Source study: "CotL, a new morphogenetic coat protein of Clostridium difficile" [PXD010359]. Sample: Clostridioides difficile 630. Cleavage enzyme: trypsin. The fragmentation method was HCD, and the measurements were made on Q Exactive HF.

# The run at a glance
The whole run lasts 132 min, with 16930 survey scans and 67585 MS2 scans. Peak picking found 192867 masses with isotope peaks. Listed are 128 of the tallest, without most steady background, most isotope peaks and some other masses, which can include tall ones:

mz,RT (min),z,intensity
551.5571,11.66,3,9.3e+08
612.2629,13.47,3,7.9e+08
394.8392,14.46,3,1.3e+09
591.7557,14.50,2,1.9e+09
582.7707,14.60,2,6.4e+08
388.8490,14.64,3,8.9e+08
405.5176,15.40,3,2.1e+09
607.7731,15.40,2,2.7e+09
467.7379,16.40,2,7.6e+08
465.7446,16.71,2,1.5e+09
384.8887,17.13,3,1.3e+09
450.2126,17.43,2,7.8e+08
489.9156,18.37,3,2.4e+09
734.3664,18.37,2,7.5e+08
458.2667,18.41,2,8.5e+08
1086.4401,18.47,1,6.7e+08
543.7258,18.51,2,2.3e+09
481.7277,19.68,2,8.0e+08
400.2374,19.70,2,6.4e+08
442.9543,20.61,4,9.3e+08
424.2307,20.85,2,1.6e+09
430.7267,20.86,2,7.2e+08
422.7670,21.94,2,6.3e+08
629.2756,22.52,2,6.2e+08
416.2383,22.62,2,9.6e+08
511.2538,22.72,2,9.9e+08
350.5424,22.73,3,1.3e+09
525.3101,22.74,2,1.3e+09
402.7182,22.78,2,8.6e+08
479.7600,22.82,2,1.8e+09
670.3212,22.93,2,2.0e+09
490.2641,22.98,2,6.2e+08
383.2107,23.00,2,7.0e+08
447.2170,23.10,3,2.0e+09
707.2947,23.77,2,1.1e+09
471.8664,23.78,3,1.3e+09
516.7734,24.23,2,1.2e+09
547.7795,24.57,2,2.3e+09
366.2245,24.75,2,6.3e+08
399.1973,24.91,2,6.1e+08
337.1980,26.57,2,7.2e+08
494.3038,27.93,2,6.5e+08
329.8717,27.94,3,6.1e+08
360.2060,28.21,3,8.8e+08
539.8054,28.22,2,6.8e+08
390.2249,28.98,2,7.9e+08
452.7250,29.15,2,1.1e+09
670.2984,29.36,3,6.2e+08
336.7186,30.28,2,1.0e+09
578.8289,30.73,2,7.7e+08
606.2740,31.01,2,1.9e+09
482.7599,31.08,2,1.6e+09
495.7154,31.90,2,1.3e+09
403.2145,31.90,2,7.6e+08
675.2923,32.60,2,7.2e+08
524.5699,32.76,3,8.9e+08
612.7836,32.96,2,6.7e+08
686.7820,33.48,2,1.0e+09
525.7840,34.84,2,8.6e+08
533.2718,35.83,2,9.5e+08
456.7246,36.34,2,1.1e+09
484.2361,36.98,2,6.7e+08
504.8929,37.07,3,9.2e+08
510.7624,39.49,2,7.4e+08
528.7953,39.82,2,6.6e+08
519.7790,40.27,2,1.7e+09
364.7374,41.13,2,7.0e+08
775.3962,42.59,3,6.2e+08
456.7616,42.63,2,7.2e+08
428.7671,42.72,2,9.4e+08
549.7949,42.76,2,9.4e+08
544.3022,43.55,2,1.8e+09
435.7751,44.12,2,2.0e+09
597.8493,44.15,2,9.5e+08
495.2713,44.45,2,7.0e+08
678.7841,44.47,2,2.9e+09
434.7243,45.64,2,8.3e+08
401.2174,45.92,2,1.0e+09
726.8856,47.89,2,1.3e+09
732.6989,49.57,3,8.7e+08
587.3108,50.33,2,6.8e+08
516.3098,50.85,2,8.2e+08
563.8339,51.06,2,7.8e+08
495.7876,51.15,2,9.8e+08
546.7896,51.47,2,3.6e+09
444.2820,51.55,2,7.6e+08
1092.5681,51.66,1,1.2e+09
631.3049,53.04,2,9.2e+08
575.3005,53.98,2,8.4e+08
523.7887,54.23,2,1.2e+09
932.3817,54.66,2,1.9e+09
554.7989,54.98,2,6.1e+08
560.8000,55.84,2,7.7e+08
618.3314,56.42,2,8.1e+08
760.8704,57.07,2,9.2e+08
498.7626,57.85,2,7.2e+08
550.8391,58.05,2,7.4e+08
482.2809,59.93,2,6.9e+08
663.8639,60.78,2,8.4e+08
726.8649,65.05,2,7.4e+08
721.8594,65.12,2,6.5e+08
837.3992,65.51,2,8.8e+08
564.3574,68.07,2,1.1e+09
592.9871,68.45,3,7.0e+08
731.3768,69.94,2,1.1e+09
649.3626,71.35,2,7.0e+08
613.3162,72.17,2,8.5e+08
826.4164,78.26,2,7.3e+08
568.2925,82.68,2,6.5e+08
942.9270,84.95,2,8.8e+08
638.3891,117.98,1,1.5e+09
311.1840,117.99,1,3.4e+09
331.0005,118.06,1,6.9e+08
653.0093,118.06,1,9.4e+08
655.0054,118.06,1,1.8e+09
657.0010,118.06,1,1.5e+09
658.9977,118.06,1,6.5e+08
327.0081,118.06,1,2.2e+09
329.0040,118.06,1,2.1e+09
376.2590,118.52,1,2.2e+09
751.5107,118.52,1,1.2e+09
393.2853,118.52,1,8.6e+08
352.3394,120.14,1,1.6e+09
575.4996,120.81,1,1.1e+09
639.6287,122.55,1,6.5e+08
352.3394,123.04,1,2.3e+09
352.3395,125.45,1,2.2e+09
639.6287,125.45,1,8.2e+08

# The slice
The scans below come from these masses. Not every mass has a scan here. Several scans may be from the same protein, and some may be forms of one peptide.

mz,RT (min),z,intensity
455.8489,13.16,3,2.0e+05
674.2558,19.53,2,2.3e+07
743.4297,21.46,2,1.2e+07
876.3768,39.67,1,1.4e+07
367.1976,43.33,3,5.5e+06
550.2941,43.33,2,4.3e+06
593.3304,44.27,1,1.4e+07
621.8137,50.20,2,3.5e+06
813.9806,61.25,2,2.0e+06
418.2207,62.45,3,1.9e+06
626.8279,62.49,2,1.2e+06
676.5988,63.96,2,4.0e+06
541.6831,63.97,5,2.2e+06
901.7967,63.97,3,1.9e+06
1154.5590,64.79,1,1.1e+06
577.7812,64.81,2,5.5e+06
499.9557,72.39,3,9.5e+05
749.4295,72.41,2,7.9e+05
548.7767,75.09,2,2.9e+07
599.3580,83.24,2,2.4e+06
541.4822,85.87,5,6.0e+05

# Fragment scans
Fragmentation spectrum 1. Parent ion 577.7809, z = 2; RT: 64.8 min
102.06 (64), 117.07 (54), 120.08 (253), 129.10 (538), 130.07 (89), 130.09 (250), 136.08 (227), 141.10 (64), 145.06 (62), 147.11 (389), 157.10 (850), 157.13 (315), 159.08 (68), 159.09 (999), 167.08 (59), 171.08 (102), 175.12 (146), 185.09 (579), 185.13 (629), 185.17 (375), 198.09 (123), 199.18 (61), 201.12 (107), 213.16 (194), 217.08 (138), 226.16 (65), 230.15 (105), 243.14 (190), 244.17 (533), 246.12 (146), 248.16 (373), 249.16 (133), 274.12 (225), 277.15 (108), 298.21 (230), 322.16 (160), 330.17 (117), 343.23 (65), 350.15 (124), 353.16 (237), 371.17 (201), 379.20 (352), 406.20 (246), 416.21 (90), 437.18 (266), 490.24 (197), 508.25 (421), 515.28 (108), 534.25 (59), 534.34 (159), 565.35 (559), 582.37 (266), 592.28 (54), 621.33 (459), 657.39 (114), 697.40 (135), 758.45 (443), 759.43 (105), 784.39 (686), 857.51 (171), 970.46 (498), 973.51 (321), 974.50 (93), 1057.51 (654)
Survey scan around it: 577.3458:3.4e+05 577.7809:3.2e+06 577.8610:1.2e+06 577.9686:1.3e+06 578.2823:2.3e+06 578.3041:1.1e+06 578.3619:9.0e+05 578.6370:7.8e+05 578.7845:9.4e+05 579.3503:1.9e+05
Shortlist:
1) PSWYIEMTK	high
Fragment annotation: y1 at 147.11 | y2 at 248.16 | y3 at 379.20 | y4 at 508.25 | y5 at 621.33 | y6 at 784.39 | y7 at 970.46 | y8 at 1057.51 | b2 at 185.09 | b3 at 371.17 | y1-H2O at 129.10 | y1-NH3 at 130.09 | y2-H2O at 230.15 | y4-H2O at 490.24 | b2-H2O at 167.08 | b3-H2O at 353.16 | a2 at 157.10 | int IE at 243.14 | int SW-CO at 246.12 | int YI-CO at 249.16 | int SW at 274.12 | int YI at 277.15 | int WY-CO at 322.16 | int WY at 350.15 | int YIE at 406.20 | int SWY at 437.18 | int WYIE at 592.28 | immonium E at 102.06 | immonium Y at 136.08 | immonium W at 159.09

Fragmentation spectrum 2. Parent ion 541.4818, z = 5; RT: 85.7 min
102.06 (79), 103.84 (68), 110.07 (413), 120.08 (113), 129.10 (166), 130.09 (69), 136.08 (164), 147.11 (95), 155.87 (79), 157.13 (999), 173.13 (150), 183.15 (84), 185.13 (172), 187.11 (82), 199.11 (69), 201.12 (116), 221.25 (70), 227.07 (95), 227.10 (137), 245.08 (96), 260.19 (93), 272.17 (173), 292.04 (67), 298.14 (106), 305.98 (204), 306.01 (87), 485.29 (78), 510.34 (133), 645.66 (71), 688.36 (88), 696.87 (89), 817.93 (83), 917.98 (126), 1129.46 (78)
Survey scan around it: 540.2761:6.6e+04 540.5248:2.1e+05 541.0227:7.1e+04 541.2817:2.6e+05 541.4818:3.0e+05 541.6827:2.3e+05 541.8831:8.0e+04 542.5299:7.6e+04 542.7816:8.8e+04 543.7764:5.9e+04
Shortlist:
1) AIEDVNPETVELHRPYVDDIHLK isolated at M+1	fairly high
Fragment annotation: y1 at 147.11 | y2 at 260.19 | y4 at 510.34 | y11^2+ at 696.87 | y13^2+ at 817.93 | y15^2+ at 917.98 | b2 at 185.13 | y1-H2O at 129.10 | y1-NH3 at 130.09 | y11-NH3^2+ at 688.36 | a2 at 157.13 | int TV-CO at 173.13 | int PE-CO at 199.11 | int TV at 201.12 | int ED-H2O at 227.07 | int PE at 227.10 | int ED at 245.08 | immonium E at 102.06 | immonium H at 110.07 | immonium Y at 136.08

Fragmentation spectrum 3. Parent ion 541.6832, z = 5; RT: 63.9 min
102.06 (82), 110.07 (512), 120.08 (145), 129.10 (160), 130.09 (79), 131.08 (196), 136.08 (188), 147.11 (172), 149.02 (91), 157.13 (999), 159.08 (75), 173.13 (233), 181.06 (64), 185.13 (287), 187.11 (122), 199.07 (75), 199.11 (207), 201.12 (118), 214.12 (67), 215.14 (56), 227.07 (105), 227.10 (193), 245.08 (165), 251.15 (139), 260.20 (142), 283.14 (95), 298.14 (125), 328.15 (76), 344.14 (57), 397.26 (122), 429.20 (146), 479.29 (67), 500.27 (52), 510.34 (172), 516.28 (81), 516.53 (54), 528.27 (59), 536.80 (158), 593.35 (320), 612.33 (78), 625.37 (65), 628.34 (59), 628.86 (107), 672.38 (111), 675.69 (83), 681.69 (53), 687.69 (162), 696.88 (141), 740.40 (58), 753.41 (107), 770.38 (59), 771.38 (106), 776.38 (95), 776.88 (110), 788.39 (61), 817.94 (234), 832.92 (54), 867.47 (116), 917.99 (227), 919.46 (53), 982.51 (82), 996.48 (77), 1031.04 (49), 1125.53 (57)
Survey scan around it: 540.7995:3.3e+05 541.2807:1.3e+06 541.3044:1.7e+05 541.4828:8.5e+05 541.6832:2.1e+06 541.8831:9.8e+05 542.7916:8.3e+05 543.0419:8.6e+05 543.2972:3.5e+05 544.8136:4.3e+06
Shortlist:
1) AIEDVNPETVELHRPYVDDIHLK isolated at M+2	high
Fragment annotation: y1 at 147.11 | y2 at 260.20 | y3 at 397.26 | y4 at 510.34 | y5 at 625.37 | y6 at 740.40 | y10^2+ at 628.34 | y11^2+ at 696.88 | y12^2+ at 753.41 | y13^2+ at 817.94 | y14^2+ at 867.47 | y15^2+ at 917.99 | y15^3+ at 612.33 | y16^2+ at 982.51 | y17^2+ at 1031.04 | y17^3+ at 687.69 | b2 at 185.13 | b4 at 429.20 | b5 at 528.27 | y1-H2O at 129.10 | y1-NH3 at 130.09 | a2 at 157.13 | a5 at 500.27 | int TV-CO at 173.13 | int PE-CO at 199.11 | int TV at 201.12 | int VN at 214.12 | int ED-H2O at 227.07 | int PE at 227.10 | int ED at 245.08 | int LH at 251.15 | int PET at 328.15 | int EDV at 344.14 | immonium E at 102.06 | immonium H at 110.07 | immonium Y at 136.08

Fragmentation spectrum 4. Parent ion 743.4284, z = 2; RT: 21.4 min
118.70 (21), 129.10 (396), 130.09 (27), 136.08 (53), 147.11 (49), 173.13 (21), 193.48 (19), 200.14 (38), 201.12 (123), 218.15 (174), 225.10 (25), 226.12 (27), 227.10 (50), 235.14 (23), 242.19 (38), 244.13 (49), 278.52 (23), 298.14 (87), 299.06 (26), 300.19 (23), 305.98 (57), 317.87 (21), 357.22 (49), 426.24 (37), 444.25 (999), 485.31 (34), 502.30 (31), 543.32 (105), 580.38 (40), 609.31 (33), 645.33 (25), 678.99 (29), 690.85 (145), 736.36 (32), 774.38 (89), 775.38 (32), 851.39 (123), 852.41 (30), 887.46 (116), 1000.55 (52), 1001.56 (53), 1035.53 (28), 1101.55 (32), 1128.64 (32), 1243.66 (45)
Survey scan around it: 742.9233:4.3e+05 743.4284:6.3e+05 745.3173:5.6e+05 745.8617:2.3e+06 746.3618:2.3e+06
Shortlist:
1) LKDKLIENNNGVK isolated at M+1	high
Fragment annotation: y1 at 147.11 | y6 at 645.33 | y7 at 774.38 | y8 at 887.46 | y9 at 1000.55 | y10 at 1128.64 | y11 at 1243.66 | b2 at 242.19 | b3 at 357.22 | b4 at 485.31 | y1-H2O at 129.10 | y1-NH3 at 130.09 | b5-H2O at 580.38 | y9 isotope at 1001.56

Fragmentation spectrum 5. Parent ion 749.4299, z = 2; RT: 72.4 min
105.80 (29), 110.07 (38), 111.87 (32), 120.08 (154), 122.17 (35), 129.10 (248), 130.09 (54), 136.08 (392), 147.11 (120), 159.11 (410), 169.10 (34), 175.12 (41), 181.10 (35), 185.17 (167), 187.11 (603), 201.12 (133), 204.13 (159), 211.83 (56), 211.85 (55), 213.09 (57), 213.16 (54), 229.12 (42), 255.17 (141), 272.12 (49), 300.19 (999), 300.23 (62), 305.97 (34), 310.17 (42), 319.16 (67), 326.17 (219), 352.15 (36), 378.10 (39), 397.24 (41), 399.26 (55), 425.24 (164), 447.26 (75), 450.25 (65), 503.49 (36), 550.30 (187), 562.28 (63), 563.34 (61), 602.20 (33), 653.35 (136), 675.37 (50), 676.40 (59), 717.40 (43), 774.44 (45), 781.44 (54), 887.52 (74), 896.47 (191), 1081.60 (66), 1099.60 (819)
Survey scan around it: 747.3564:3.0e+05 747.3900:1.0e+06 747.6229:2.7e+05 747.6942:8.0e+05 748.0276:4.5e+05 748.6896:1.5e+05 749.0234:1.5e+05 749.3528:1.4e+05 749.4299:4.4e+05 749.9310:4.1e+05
Shortlist:
1) SVLVPDLVLDKDGK	high
Fragment annotation: y1 at 147.11 | y2 at 204.13 | y3 at 319.16 | y4 at 447.26 | y5 at 562.28 | y6 at 675.37 | y7 at 774.44 | y8 at 887.52 | y10 at 1099.60 | y10^2+ at 550.30 | b2 at 187.11 | b3 at 300.19 | b4 at 399.26 | y1-H2O at 129.10 | y1-NH3 at 130.09 | y10-H2O at 1081.60 | b2-H2O at 169.10 | a2 at 159.11 | int VL-CO at 185.17 | int DL-CO at 201.12 | int PD at 213.09 | int VL at 213.16 | int DL at 229.12 | int PDL at 326.17 | int LVPD at 425.24 | int PDLVLD at 653.35

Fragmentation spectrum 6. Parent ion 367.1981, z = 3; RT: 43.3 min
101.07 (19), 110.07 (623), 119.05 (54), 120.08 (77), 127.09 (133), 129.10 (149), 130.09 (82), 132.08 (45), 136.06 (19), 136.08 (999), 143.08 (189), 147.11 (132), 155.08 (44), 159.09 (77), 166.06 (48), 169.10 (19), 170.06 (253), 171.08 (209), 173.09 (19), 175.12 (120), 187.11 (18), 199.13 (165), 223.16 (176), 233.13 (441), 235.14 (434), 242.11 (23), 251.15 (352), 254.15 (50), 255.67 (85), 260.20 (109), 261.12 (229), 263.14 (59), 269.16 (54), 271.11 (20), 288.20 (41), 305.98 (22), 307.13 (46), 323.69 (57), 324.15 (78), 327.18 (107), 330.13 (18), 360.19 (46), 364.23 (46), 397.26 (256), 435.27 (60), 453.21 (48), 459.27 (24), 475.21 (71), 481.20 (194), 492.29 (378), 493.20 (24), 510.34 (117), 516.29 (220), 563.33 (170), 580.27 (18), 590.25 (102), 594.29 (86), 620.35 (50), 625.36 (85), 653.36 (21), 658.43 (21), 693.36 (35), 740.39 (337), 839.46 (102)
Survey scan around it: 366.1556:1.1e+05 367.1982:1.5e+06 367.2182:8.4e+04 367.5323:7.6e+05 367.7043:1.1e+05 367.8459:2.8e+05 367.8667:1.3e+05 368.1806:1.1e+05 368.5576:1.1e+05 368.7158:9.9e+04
Shortlist:
1) PYVDDIHLK	high
Fragment annotation: y1 at 147.11 | y2 at 260.20 | y3 at 397.26 | y3^2+ at 199.13 | y4 at 510.34 | y4^2+ at 255.67 | y5 at 625.36 | y6 at 740.39 | y7 at 839.46 | b2 at 261.12 | b3 at 360.19 | b5 at 590.25 | y1-H2O at 129.10 | y1-NH3 at 130.09 | a2 at 233.13 | int IH-CO at 223.16 | int YV-CO at 235.14 | int IH at 251.15 | int YV at 263.14 | int VDD at 330.13 | int IHL at 364.23 | int DDIH at 481.20 | int YVDD at 493.20 | immonium H at 110.07 | immonium Y at 136.08

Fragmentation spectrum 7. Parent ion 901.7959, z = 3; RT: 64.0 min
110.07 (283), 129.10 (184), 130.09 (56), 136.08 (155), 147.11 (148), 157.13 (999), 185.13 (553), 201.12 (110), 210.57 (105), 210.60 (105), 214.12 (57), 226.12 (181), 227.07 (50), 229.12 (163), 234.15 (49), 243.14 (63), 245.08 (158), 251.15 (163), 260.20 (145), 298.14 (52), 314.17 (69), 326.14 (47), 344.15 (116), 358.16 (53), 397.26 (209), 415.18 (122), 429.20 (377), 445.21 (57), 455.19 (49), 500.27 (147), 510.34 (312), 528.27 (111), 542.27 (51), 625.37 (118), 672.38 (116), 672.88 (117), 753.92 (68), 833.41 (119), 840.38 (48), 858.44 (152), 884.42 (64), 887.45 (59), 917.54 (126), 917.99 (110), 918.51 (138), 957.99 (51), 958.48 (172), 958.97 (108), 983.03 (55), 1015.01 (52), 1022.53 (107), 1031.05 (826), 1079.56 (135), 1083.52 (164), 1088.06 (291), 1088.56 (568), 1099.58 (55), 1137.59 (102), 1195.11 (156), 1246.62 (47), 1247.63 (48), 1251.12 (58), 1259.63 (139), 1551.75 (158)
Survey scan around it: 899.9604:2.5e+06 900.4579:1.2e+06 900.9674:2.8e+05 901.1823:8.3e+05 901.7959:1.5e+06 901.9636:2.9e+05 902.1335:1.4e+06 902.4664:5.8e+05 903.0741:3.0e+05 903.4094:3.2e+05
Shortlist:
1) AIEDVNPETVELHRPYVDDIHLK isolated at M+1	high
Fragment annotation: y1 at 147.11 | y2 at 260.20 | y3 at 397.26 | y4 at 510.34 | y5 at 625.37 | y9 at 1099.58 | y15^2+ at 917.99 | y17^2+ at 1031.05 | y18^2+ at 1088.06 | y19^2+ at 1137.59 | y20^2+ at 1195.11 | y21^2+ at 1259.63 | b2 at 185.13 | b3 at 314.17 | b4 at 429.20 | b5 at 528.27 | y1-H2O at 129.10 | y1-NH3 at 130.09 | y17-NH3^2+ at 1022.53 | y18-NH3^2+ at 1079.56 | y21-NH3^2+ at 1251.12 | a2 at 157.13 | a5 at 500.27 | int TV at 201.12 | int VN at 214.12 | int ED-H2O at 227.07 | int VE at 229.12 | int IE at 243.14 | int ED at 245.08 | int LH at 251.15 | int EDV-H2O at 326.14 | int EDV at 344.15 | int IED at 358.16 | immonium H at 110.07 | immonium Y at 136.08 | y18^2+ isotope at 1088.56

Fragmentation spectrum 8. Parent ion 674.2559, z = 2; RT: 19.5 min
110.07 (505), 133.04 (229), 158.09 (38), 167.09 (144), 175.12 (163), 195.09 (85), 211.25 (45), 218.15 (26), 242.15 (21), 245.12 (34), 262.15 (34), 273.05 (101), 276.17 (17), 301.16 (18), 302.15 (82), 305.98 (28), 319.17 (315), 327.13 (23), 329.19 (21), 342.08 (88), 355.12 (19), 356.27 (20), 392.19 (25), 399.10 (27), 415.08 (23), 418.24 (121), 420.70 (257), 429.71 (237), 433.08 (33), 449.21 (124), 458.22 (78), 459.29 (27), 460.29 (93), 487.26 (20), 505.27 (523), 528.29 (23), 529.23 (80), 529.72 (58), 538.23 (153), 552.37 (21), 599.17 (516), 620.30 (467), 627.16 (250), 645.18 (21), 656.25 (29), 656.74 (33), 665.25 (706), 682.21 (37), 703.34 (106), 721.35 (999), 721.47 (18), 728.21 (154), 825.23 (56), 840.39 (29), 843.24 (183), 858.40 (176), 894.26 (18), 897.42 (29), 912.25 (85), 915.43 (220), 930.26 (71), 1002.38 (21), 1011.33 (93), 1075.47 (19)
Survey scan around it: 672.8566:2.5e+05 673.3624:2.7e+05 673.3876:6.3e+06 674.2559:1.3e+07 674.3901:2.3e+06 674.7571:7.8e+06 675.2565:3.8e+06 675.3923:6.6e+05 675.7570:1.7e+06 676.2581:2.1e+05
Shortlist:
1) C(+39.99)EC(+57.02)GHTDSVGSR	medium
Fragment annotation: y1 at 175.12 | y2 at 262.15 | y3 at 319.17 | y4 at 418.24 | y5 at 505.27 | y6 at 620.30 | y7 at 721.35 | y8 at 858.40 | y8^2+ at 429.71 | y9 at 915.43 | y9^2+ at 458.22 | y10 at 1075.47 | y10^2+ at 538.23 | b2 at 273.05 | b3 at 433.08 | b5 at 627.16 | b6 at 728.21 | b7 at 843.24 | b8 at 930.26 | y1-NH3 at 158.09 | y2-NH3 at 245.12 | y3-H2O at 301.16 | y3-NH3 at 302.15 | y5-H2O at 487.26 | y7-H2O at 703.34 | y8-H2O at 840.39 | y8-H2O^2+ at 420.70 | y9-H2O at 897.42 | y9-H2O^2+ at 449.21 | y10-H2O^2+ at 529.23 | y10-NH3^2+ at 529.72 | b3-H2O at 415.08 | b7-H2O at 825.23 | b8-H2O at 912.25 | b9-H2O at 1011.33 | a5 at 599.17 | parent-H2O^2+ at 665.25 | int GH-CO at 167.09 | int GH at 195.09 | int C(+57.02)GH at 355.12 | immonium H at 110.07 | immonium C(cam) at 133.04

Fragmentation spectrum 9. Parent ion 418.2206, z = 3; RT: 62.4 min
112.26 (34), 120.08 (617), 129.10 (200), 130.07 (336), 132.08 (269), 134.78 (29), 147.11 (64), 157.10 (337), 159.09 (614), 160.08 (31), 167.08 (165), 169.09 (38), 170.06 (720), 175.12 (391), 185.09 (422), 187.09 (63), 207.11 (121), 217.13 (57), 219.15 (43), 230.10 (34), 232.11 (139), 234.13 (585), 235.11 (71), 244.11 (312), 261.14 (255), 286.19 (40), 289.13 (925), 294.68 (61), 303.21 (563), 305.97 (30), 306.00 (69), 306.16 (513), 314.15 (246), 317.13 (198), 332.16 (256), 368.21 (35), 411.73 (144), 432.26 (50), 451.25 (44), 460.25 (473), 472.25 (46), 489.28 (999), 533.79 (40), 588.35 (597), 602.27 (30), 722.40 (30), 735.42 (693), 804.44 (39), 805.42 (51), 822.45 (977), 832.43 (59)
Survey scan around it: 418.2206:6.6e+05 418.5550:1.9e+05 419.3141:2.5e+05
Shortlist:
1) WFPSFVGEKR	high
Fragment annotation: y1 at 175.12 | y2 at 303.21 | y3 at 432.26 | y4 at 489.28 | y5 at 588.35 | y5^2+ at 294.68 | y6 at 735.42 | y6^2+ at 368.21 | y7 at 822.45 | y7^2+ at 411.73 | y8^2+ at 460.25 | y9^2+ at 533.79 | y2-NH3 at 286.19 | y4-NH3 at 472.25 | y7-H2O at 804.44 | y7-NH3 at 805.42 | y8-H2O^2+ at 451.25 | a2 at 306.16 | int VG-CO at 129.10 | int VG at 157.10 | int PS-H2O at 167.08 | int PS at 185.09 | int SF-CO at 207.11 | int SF at 235.11 | int FPS-H2O at 314.15 | int FPS at 332.16 | immonium F at 120.08 | immonium W at 159.09

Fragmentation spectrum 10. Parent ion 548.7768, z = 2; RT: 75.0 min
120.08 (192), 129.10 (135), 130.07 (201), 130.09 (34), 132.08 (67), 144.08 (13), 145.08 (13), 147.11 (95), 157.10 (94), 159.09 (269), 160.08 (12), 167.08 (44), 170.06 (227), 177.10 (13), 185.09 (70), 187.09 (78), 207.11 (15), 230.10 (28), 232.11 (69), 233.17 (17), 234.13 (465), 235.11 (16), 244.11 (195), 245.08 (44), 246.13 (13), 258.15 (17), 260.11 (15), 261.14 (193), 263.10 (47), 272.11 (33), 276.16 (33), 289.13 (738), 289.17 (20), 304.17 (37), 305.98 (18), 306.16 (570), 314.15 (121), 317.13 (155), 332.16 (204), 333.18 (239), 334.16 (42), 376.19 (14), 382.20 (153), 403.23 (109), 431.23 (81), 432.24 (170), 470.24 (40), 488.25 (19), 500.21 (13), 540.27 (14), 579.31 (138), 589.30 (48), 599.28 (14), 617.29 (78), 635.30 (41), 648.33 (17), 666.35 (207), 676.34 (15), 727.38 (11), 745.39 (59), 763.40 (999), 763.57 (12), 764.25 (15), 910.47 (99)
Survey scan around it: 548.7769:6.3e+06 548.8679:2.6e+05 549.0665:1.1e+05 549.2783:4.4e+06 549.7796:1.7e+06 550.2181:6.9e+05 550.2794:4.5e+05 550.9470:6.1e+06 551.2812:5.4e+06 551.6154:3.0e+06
Relative to scan 9, this peptide measures about 156.10 Da lighter. Shifted by that mass: scan 9's y2 to 147.11 (y1 here), y3 to 276.16 (y2 here), y4 to 333.18 (y3 here), y5 to 432.24 (y4 here), y6 to 579.31 (y5 here).
Shortlist:
1) WFPSFVGEK	high
Fragment annotation: y1 at 147.11 | y2 at 276.16 | y3 at 333.18 | y4 at 432.24 | y5 at 579.31 | y6 at 666.35 | y7 at 763.40 | y7^2+ at 382.20 | y8 at 910.47 | b2 at 334.16 | y1-H2O at 129.10 | y1-NH3 at 130.09 | y2-H2O at 258.15 | y6-H2O at 648.33 | y7-H2O at 745.39 | a2 at 306.16 | parent-NH3^2+ at 540.27 | int VG at 157.10 | int PS-H2O at 167.08 | int PS at 185.09 | int SF-CO at 207.11 | int SF at 235.11 | int FVG at 304.17 | int FPS-H2O at 314.15 | int FPS at 332.16 | int PSFV at 431.23 | int PSFVG at 488.25 | int PSFVGE at 617.29 | immonium F at 120.08 | immonium W at 159.09

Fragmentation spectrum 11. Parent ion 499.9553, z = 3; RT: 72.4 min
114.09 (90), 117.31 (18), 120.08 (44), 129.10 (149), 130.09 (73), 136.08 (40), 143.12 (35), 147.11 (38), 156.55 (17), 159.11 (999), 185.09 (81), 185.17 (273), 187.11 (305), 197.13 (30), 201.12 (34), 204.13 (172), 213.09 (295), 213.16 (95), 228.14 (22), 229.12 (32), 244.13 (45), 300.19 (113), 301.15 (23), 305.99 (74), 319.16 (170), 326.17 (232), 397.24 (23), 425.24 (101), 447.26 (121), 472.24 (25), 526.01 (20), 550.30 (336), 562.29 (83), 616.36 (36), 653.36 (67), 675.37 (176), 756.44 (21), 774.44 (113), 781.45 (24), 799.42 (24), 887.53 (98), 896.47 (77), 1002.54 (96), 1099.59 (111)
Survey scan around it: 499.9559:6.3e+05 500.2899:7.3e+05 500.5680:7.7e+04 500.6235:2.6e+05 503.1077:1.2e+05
The same neutral mass as scan 5, in a different charge state and at about the same time. Recurring here: that scan's y3, y4, y5, y6, y7, y8, y10 and y10^2+.
Shortlist:
1) SVLVPDLVLDKDGK	high
Fragment annotation: y1 at 147.11 | y2 at 204.13 | y3 at 319.16 | y4 at 447.26 | y5 at 562.29 | y6 at 675.37 | y7 at 774.44 | y8 at 887.53 | y9 at 1002.54 | y10 at 1099.59 | y10^2+ at 550.30 | b2 at 187.11 | b3 at 300.19 | y1-H2O at 129.10 | y1-NH3 at 130.09 | y3-H2O at 301.15 | y7-H2O at 756.44 | a2 at 159.11 | int PD-CO at 185.09 | int VL-CO at 185.17 | int VP at 197.13 | int DL-CO at 201.12 | int PD at 213.09 | int VL at 213.16 | int DL at 229.12 | int DK at 244.13 | int PDL at 326.17 | int LVPD at 425.24 | int LDKD at 472.24

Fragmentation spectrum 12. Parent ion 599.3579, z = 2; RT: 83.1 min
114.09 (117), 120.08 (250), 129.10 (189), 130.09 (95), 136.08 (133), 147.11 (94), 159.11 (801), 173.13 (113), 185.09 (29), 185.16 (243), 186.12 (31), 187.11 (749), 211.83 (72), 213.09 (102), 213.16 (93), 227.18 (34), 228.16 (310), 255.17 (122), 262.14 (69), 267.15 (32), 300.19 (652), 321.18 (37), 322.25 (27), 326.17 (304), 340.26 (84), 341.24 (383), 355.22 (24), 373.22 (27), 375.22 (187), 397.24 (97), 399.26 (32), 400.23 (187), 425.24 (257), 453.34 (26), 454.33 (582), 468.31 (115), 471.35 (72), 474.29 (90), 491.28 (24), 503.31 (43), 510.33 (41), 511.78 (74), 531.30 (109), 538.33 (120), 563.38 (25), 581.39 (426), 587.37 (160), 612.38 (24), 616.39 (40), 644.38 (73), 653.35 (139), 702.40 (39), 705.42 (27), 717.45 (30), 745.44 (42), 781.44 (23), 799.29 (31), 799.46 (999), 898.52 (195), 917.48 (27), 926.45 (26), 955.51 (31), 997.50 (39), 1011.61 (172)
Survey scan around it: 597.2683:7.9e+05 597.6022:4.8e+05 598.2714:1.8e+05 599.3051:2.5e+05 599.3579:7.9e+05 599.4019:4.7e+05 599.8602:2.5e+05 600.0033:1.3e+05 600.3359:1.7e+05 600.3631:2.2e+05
Against scan 11, the neutral mass is about 300.14 Da lighter. Shared peaks include that scan's b2, b3 and y1. Moved by the same mass: scan 11's y5 to 262.14 (y2 here), y6 to 375.22 (y3 here), y7 to 474.29 (y4 here), y8 to 587.37 (y5 here), y9 to 702.40 (y6 here).
Shortlist:
1) SVLVPDLVLDK	high
Fragment annotation: y1 at 147.11 | y2 at 262.14 | y3 at 375.22 | y4 at 474.29 | y5 at 587.37 | y6 at 702.40 | y7 at 799.46 | y7^2+ at 400.23 | y8 at 898.52 | y9 at 1011.61 | b2 at 187.11 | b3 at 300.19 | b4 at 399.26 | y1-H2O at 129.10 | y1-NH3 at 130.09 | y7-H2O at 781.44 | a2 at 159.11 | int PD-CO at 185.09 | int VL-CO at 185.16 | int PD at 213.09 | int VL at 213.16 | int PDL at 326.17 | int LVPD at 425.24 | int PDLVL at 538.33 | int PDLVLD at 653.35

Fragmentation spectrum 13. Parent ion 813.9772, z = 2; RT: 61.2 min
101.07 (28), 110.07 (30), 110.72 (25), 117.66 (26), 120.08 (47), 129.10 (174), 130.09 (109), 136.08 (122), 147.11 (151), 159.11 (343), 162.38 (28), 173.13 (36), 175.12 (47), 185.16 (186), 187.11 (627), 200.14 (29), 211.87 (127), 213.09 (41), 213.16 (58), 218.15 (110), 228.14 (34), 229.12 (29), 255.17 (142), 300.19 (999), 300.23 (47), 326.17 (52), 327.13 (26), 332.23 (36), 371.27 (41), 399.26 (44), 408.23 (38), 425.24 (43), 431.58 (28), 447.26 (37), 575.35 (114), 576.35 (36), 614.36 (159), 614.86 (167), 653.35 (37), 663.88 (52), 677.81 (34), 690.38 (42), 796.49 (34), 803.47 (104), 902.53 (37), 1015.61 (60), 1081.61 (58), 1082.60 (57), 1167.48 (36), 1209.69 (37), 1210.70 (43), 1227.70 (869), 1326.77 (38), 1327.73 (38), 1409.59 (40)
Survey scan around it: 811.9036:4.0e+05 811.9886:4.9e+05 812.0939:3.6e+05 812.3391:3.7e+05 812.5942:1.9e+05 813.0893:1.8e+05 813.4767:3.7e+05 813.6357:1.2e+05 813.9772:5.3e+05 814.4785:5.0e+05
Shortlist:
1) SVLVPDLVLDKDGKK isolated at M+1	high
Fragment annotation: y1 at 147.11 | y3 at 332.23 | y4 at 447.26 | y5 at 575.35 | y6 at 690.38 | y7 at 803.47 | y8 at 902.53 | y9 at 1015.61 | y11 at 1227.70 | y11^2+ at 614.36 | y12 at 1326.77 | y12^2+ at 663.88 | b2 at 187.11 | b3 at 300.19 | b4 at 399.26 | y1-H2O at 129.10 | y1-NH3 at 130.09 | y11-H2O at 1209.69 | a2 at 159.11 | a4 at 371.27 | int VL-CO at 185.16 | int PD at 213.09 | int VL at 213.16 | int DL at 229.12 | int PDL at 326.17 | int LVPD at 425.24 | y11^2+ isotope at 614.86 | y11-H2O isotope at 1210.70

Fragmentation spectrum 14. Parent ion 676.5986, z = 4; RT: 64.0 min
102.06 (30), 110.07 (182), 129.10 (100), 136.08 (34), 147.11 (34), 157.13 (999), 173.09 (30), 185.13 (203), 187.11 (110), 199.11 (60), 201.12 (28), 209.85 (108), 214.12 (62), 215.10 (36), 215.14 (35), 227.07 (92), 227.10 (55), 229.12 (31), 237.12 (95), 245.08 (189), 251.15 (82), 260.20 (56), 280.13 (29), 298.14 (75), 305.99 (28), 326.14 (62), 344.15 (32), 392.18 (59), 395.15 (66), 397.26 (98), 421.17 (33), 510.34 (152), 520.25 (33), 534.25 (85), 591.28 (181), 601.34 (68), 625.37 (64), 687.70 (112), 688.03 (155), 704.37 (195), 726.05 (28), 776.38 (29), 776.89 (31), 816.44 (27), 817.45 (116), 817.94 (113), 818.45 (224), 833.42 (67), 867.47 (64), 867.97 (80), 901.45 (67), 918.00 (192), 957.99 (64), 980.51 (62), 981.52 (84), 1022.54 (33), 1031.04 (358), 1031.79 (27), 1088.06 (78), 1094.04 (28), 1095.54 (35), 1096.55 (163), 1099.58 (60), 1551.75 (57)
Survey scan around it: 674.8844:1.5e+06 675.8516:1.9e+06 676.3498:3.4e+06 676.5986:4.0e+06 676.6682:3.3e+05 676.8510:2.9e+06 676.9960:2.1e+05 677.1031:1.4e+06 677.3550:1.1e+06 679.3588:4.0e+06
Shortlist:
1) AIEDVNPETVELHRPYVDDIHLK isolated at M+1	high
Fragment annotation: y1 at 147.11 | y2 at 260.20 | y3 at 397.26 | y4 at 510.34 | y5 at 625.37 | y9 at 1099.58 | y13^2+ at 817.94 | y14^2+ at 867.47 | y15^2+ at 918.00 | y17^2+ at 1031.04 | y17^3+ at 687.70 | y18^2+ at 1088.06 | b2 at 185.13 | y1-H2O at 129.10 | y17-NH3^2+ at 1022.54 | a2 at 157.13 | int DV-CO at 187.11 | int PE-CO at 199.11 | int TV at 201.12 | int VN at 214.12 | int DV at 215.10 | int ED-H2O at 227.07 | int PE at 227.10 | int VE at 229.12 | int ED at 245.08 | int LH at 251.15 | int EDV-H2O at 326.14 | int EDV at 344.15 | immonium E at 102.06 | immonium H at 110.07 | immonium Y at 136.08 | y14^2+ isotope at 867.97

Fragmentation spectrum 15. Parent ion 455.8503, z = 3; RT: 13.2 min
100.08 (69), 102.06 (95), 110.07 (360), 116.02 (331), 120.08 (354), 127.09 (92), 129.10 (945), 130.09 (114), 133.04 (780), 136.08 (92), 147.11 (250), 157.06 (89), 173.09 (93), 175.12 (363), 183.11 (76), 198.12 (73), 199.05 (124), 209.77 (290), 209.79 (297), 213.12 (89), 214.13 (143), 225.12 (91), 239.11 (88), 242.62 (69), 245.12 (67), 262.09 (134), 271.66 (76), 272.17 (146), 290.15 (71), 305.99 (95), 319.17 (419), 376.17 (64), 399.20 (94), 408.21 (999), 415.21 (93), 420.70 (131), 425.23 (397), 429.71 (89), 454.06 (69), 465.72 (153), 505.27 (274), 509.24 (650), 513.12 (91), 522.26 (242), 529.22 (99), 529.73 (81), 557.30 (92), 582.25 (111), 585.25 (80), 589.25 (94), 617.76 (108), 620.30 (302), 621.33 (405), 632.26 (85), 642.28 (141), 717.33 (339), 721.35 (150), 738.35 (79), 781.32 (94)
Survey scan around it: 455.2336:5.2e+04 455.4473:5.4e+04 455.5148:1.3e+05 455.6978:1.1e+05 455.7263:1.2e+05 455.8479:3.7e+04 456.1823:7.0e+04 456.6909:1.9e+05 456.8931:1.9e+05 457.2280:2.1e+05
Shortlist:
1) C(+57.02)EC(+57.02)GHTDSVGSR isolated at M+1	high
Fragment annotation: y1 at 175.12 | y3 at 319.17 | y5 at 505.27 | y6 at 620.30 | y7 at 721.35 | y8^2+ at 429.71 | y8-H2O^2+ at 420.70 | y10-H2O^2+ at 529.22 | a1 at 133.04 | a2 at 262.09 | immonium E at 102.06 | immonium H at 110.07

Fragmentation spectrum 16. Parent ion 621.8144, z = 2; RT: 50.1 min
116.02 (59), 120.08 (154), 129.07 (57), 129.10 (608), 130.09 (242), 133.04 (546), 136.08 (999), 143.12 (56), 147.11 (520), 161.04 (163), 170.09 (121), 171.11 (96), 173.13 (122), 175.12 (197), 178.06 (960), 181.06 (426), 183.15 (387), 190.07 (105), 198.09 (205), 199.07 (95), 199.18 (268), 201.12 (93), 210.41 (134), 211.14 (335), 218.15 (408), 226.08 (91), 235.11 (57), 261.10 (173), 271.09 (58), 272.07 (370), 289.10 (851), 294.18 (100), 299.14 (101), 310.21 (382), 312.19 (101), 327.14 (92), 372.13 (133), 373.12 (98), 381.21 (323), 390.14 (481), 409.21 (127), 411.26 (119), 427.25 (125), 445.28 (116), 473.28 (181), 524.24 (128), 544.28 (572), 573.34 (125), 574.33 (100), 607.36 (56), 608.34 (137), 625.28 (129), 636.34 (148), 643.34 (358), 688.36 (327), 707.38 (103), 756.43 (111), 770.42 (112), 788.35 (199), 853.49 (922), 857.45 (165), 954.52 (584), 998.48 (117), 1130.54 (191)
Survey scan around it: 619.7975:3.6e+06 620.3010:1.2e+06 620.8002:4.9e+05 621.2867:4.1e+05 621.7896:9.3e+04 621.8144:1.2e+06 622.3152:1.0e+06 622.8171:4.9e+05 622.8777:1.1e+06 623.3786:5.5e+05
Shortlist:
1) C(+57.02)QTPLVYYAK	high
Fragment annotation: y1 at 147.11 | y2 at 218.15 | y3 at 381.21 | y4 at 544.28 | y5 at 643.34 | y6 at 756.43 | y7 at 853.49 | y7^2+ at 427.25 | y8 at 954.52 | b2 at 289.10 | b3 at 390.14 | y1-H2O at 129.10 | y1-NH3 at 130.09 | y2-NH3 at 201.12 | b2-H2O at 271.09 | b2-NH3 at 272.07 | b3-H2O at 372.13 | b3-NH3 at 373.12 | a1 at 133.04 | a2 at 261.10 | int PL-CO at 183.15 | int PL at 211.14 | int YA at 235.11 | int TPL-H2O at 294.18 | int YY-CO at 299.14 | int PLV at 310.21 | int TPL at 312.19 | int YY at 327.14 | int TPLV at 411.26 | int PLVY at 473.28 | int PLVYY at 636.34 | immonium Y at 136.08

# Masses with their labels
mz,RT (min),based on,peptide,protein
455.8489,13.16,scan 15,C(+57.02)EC(+57.02)GHTDSVGSR isolated at M+1,ileS
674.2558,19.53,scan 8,C(+39.99)EC(+57.02)GHTDSVGSR (uncertain),"ileS, if the peptide is right"
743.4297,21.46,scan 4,LKDKLIENNNGVK isolated at M+1,ileS
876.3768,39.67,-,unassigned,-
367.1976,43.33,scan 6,PYVDDIHLK,ileS
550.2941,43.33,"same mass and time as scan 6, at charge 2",PYVDDIHLK,ileS
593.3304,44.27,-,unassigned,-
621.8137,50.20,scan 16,C(+57.02)QTPLVYYAK,ileS
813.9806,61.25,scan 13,SVLVPDLVLDKDGKK isolated at M+1,ileS
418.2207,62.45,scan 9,WFPSFVGEKR,ileS
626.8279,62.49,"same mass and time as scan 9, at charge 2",WFPSFVGEKR,ileS
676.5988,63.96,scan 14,AIEDVNPETVELHRPYVDDIHLK isolated at M+1,ileS
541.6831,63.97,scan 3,AIEDVNPETVELHRPYVDDIHLK isolated at M+2,ileS
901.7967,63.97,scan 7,AIEDVNPETVELHRPYVDDIHLK isolated at M+1,ileS
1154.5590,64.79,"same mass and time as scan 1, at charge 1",PSWYIEMTK,ileS
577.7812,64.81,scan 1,PSWYIEMTK,ileS
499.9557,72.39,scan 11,SVLVPDLVLDKDGK,ileS
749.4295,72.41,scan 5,SVLVPDLVLDKDGK,ileS
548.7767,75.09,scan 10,WFPSFVGEK,ileS
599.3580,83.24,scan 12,SVLVPDLVLDK,ileS
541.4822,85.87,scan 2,AIEDVNPETVELHRPYVDDIHLK isolated at M+1,ileS

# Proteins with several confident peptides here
- Scans 1, 2, 3, 4, 5, 6, 7, 9, 10, 11, 12, 13, 14, 15 and 16: 11 peptides of Isoleucine--tRNA ligase (ileS, Q182V2). These scans cover residues 392-433, 461-472, 479-501 and 578-592 of its 1035 residues. Scan 8 may belong here too.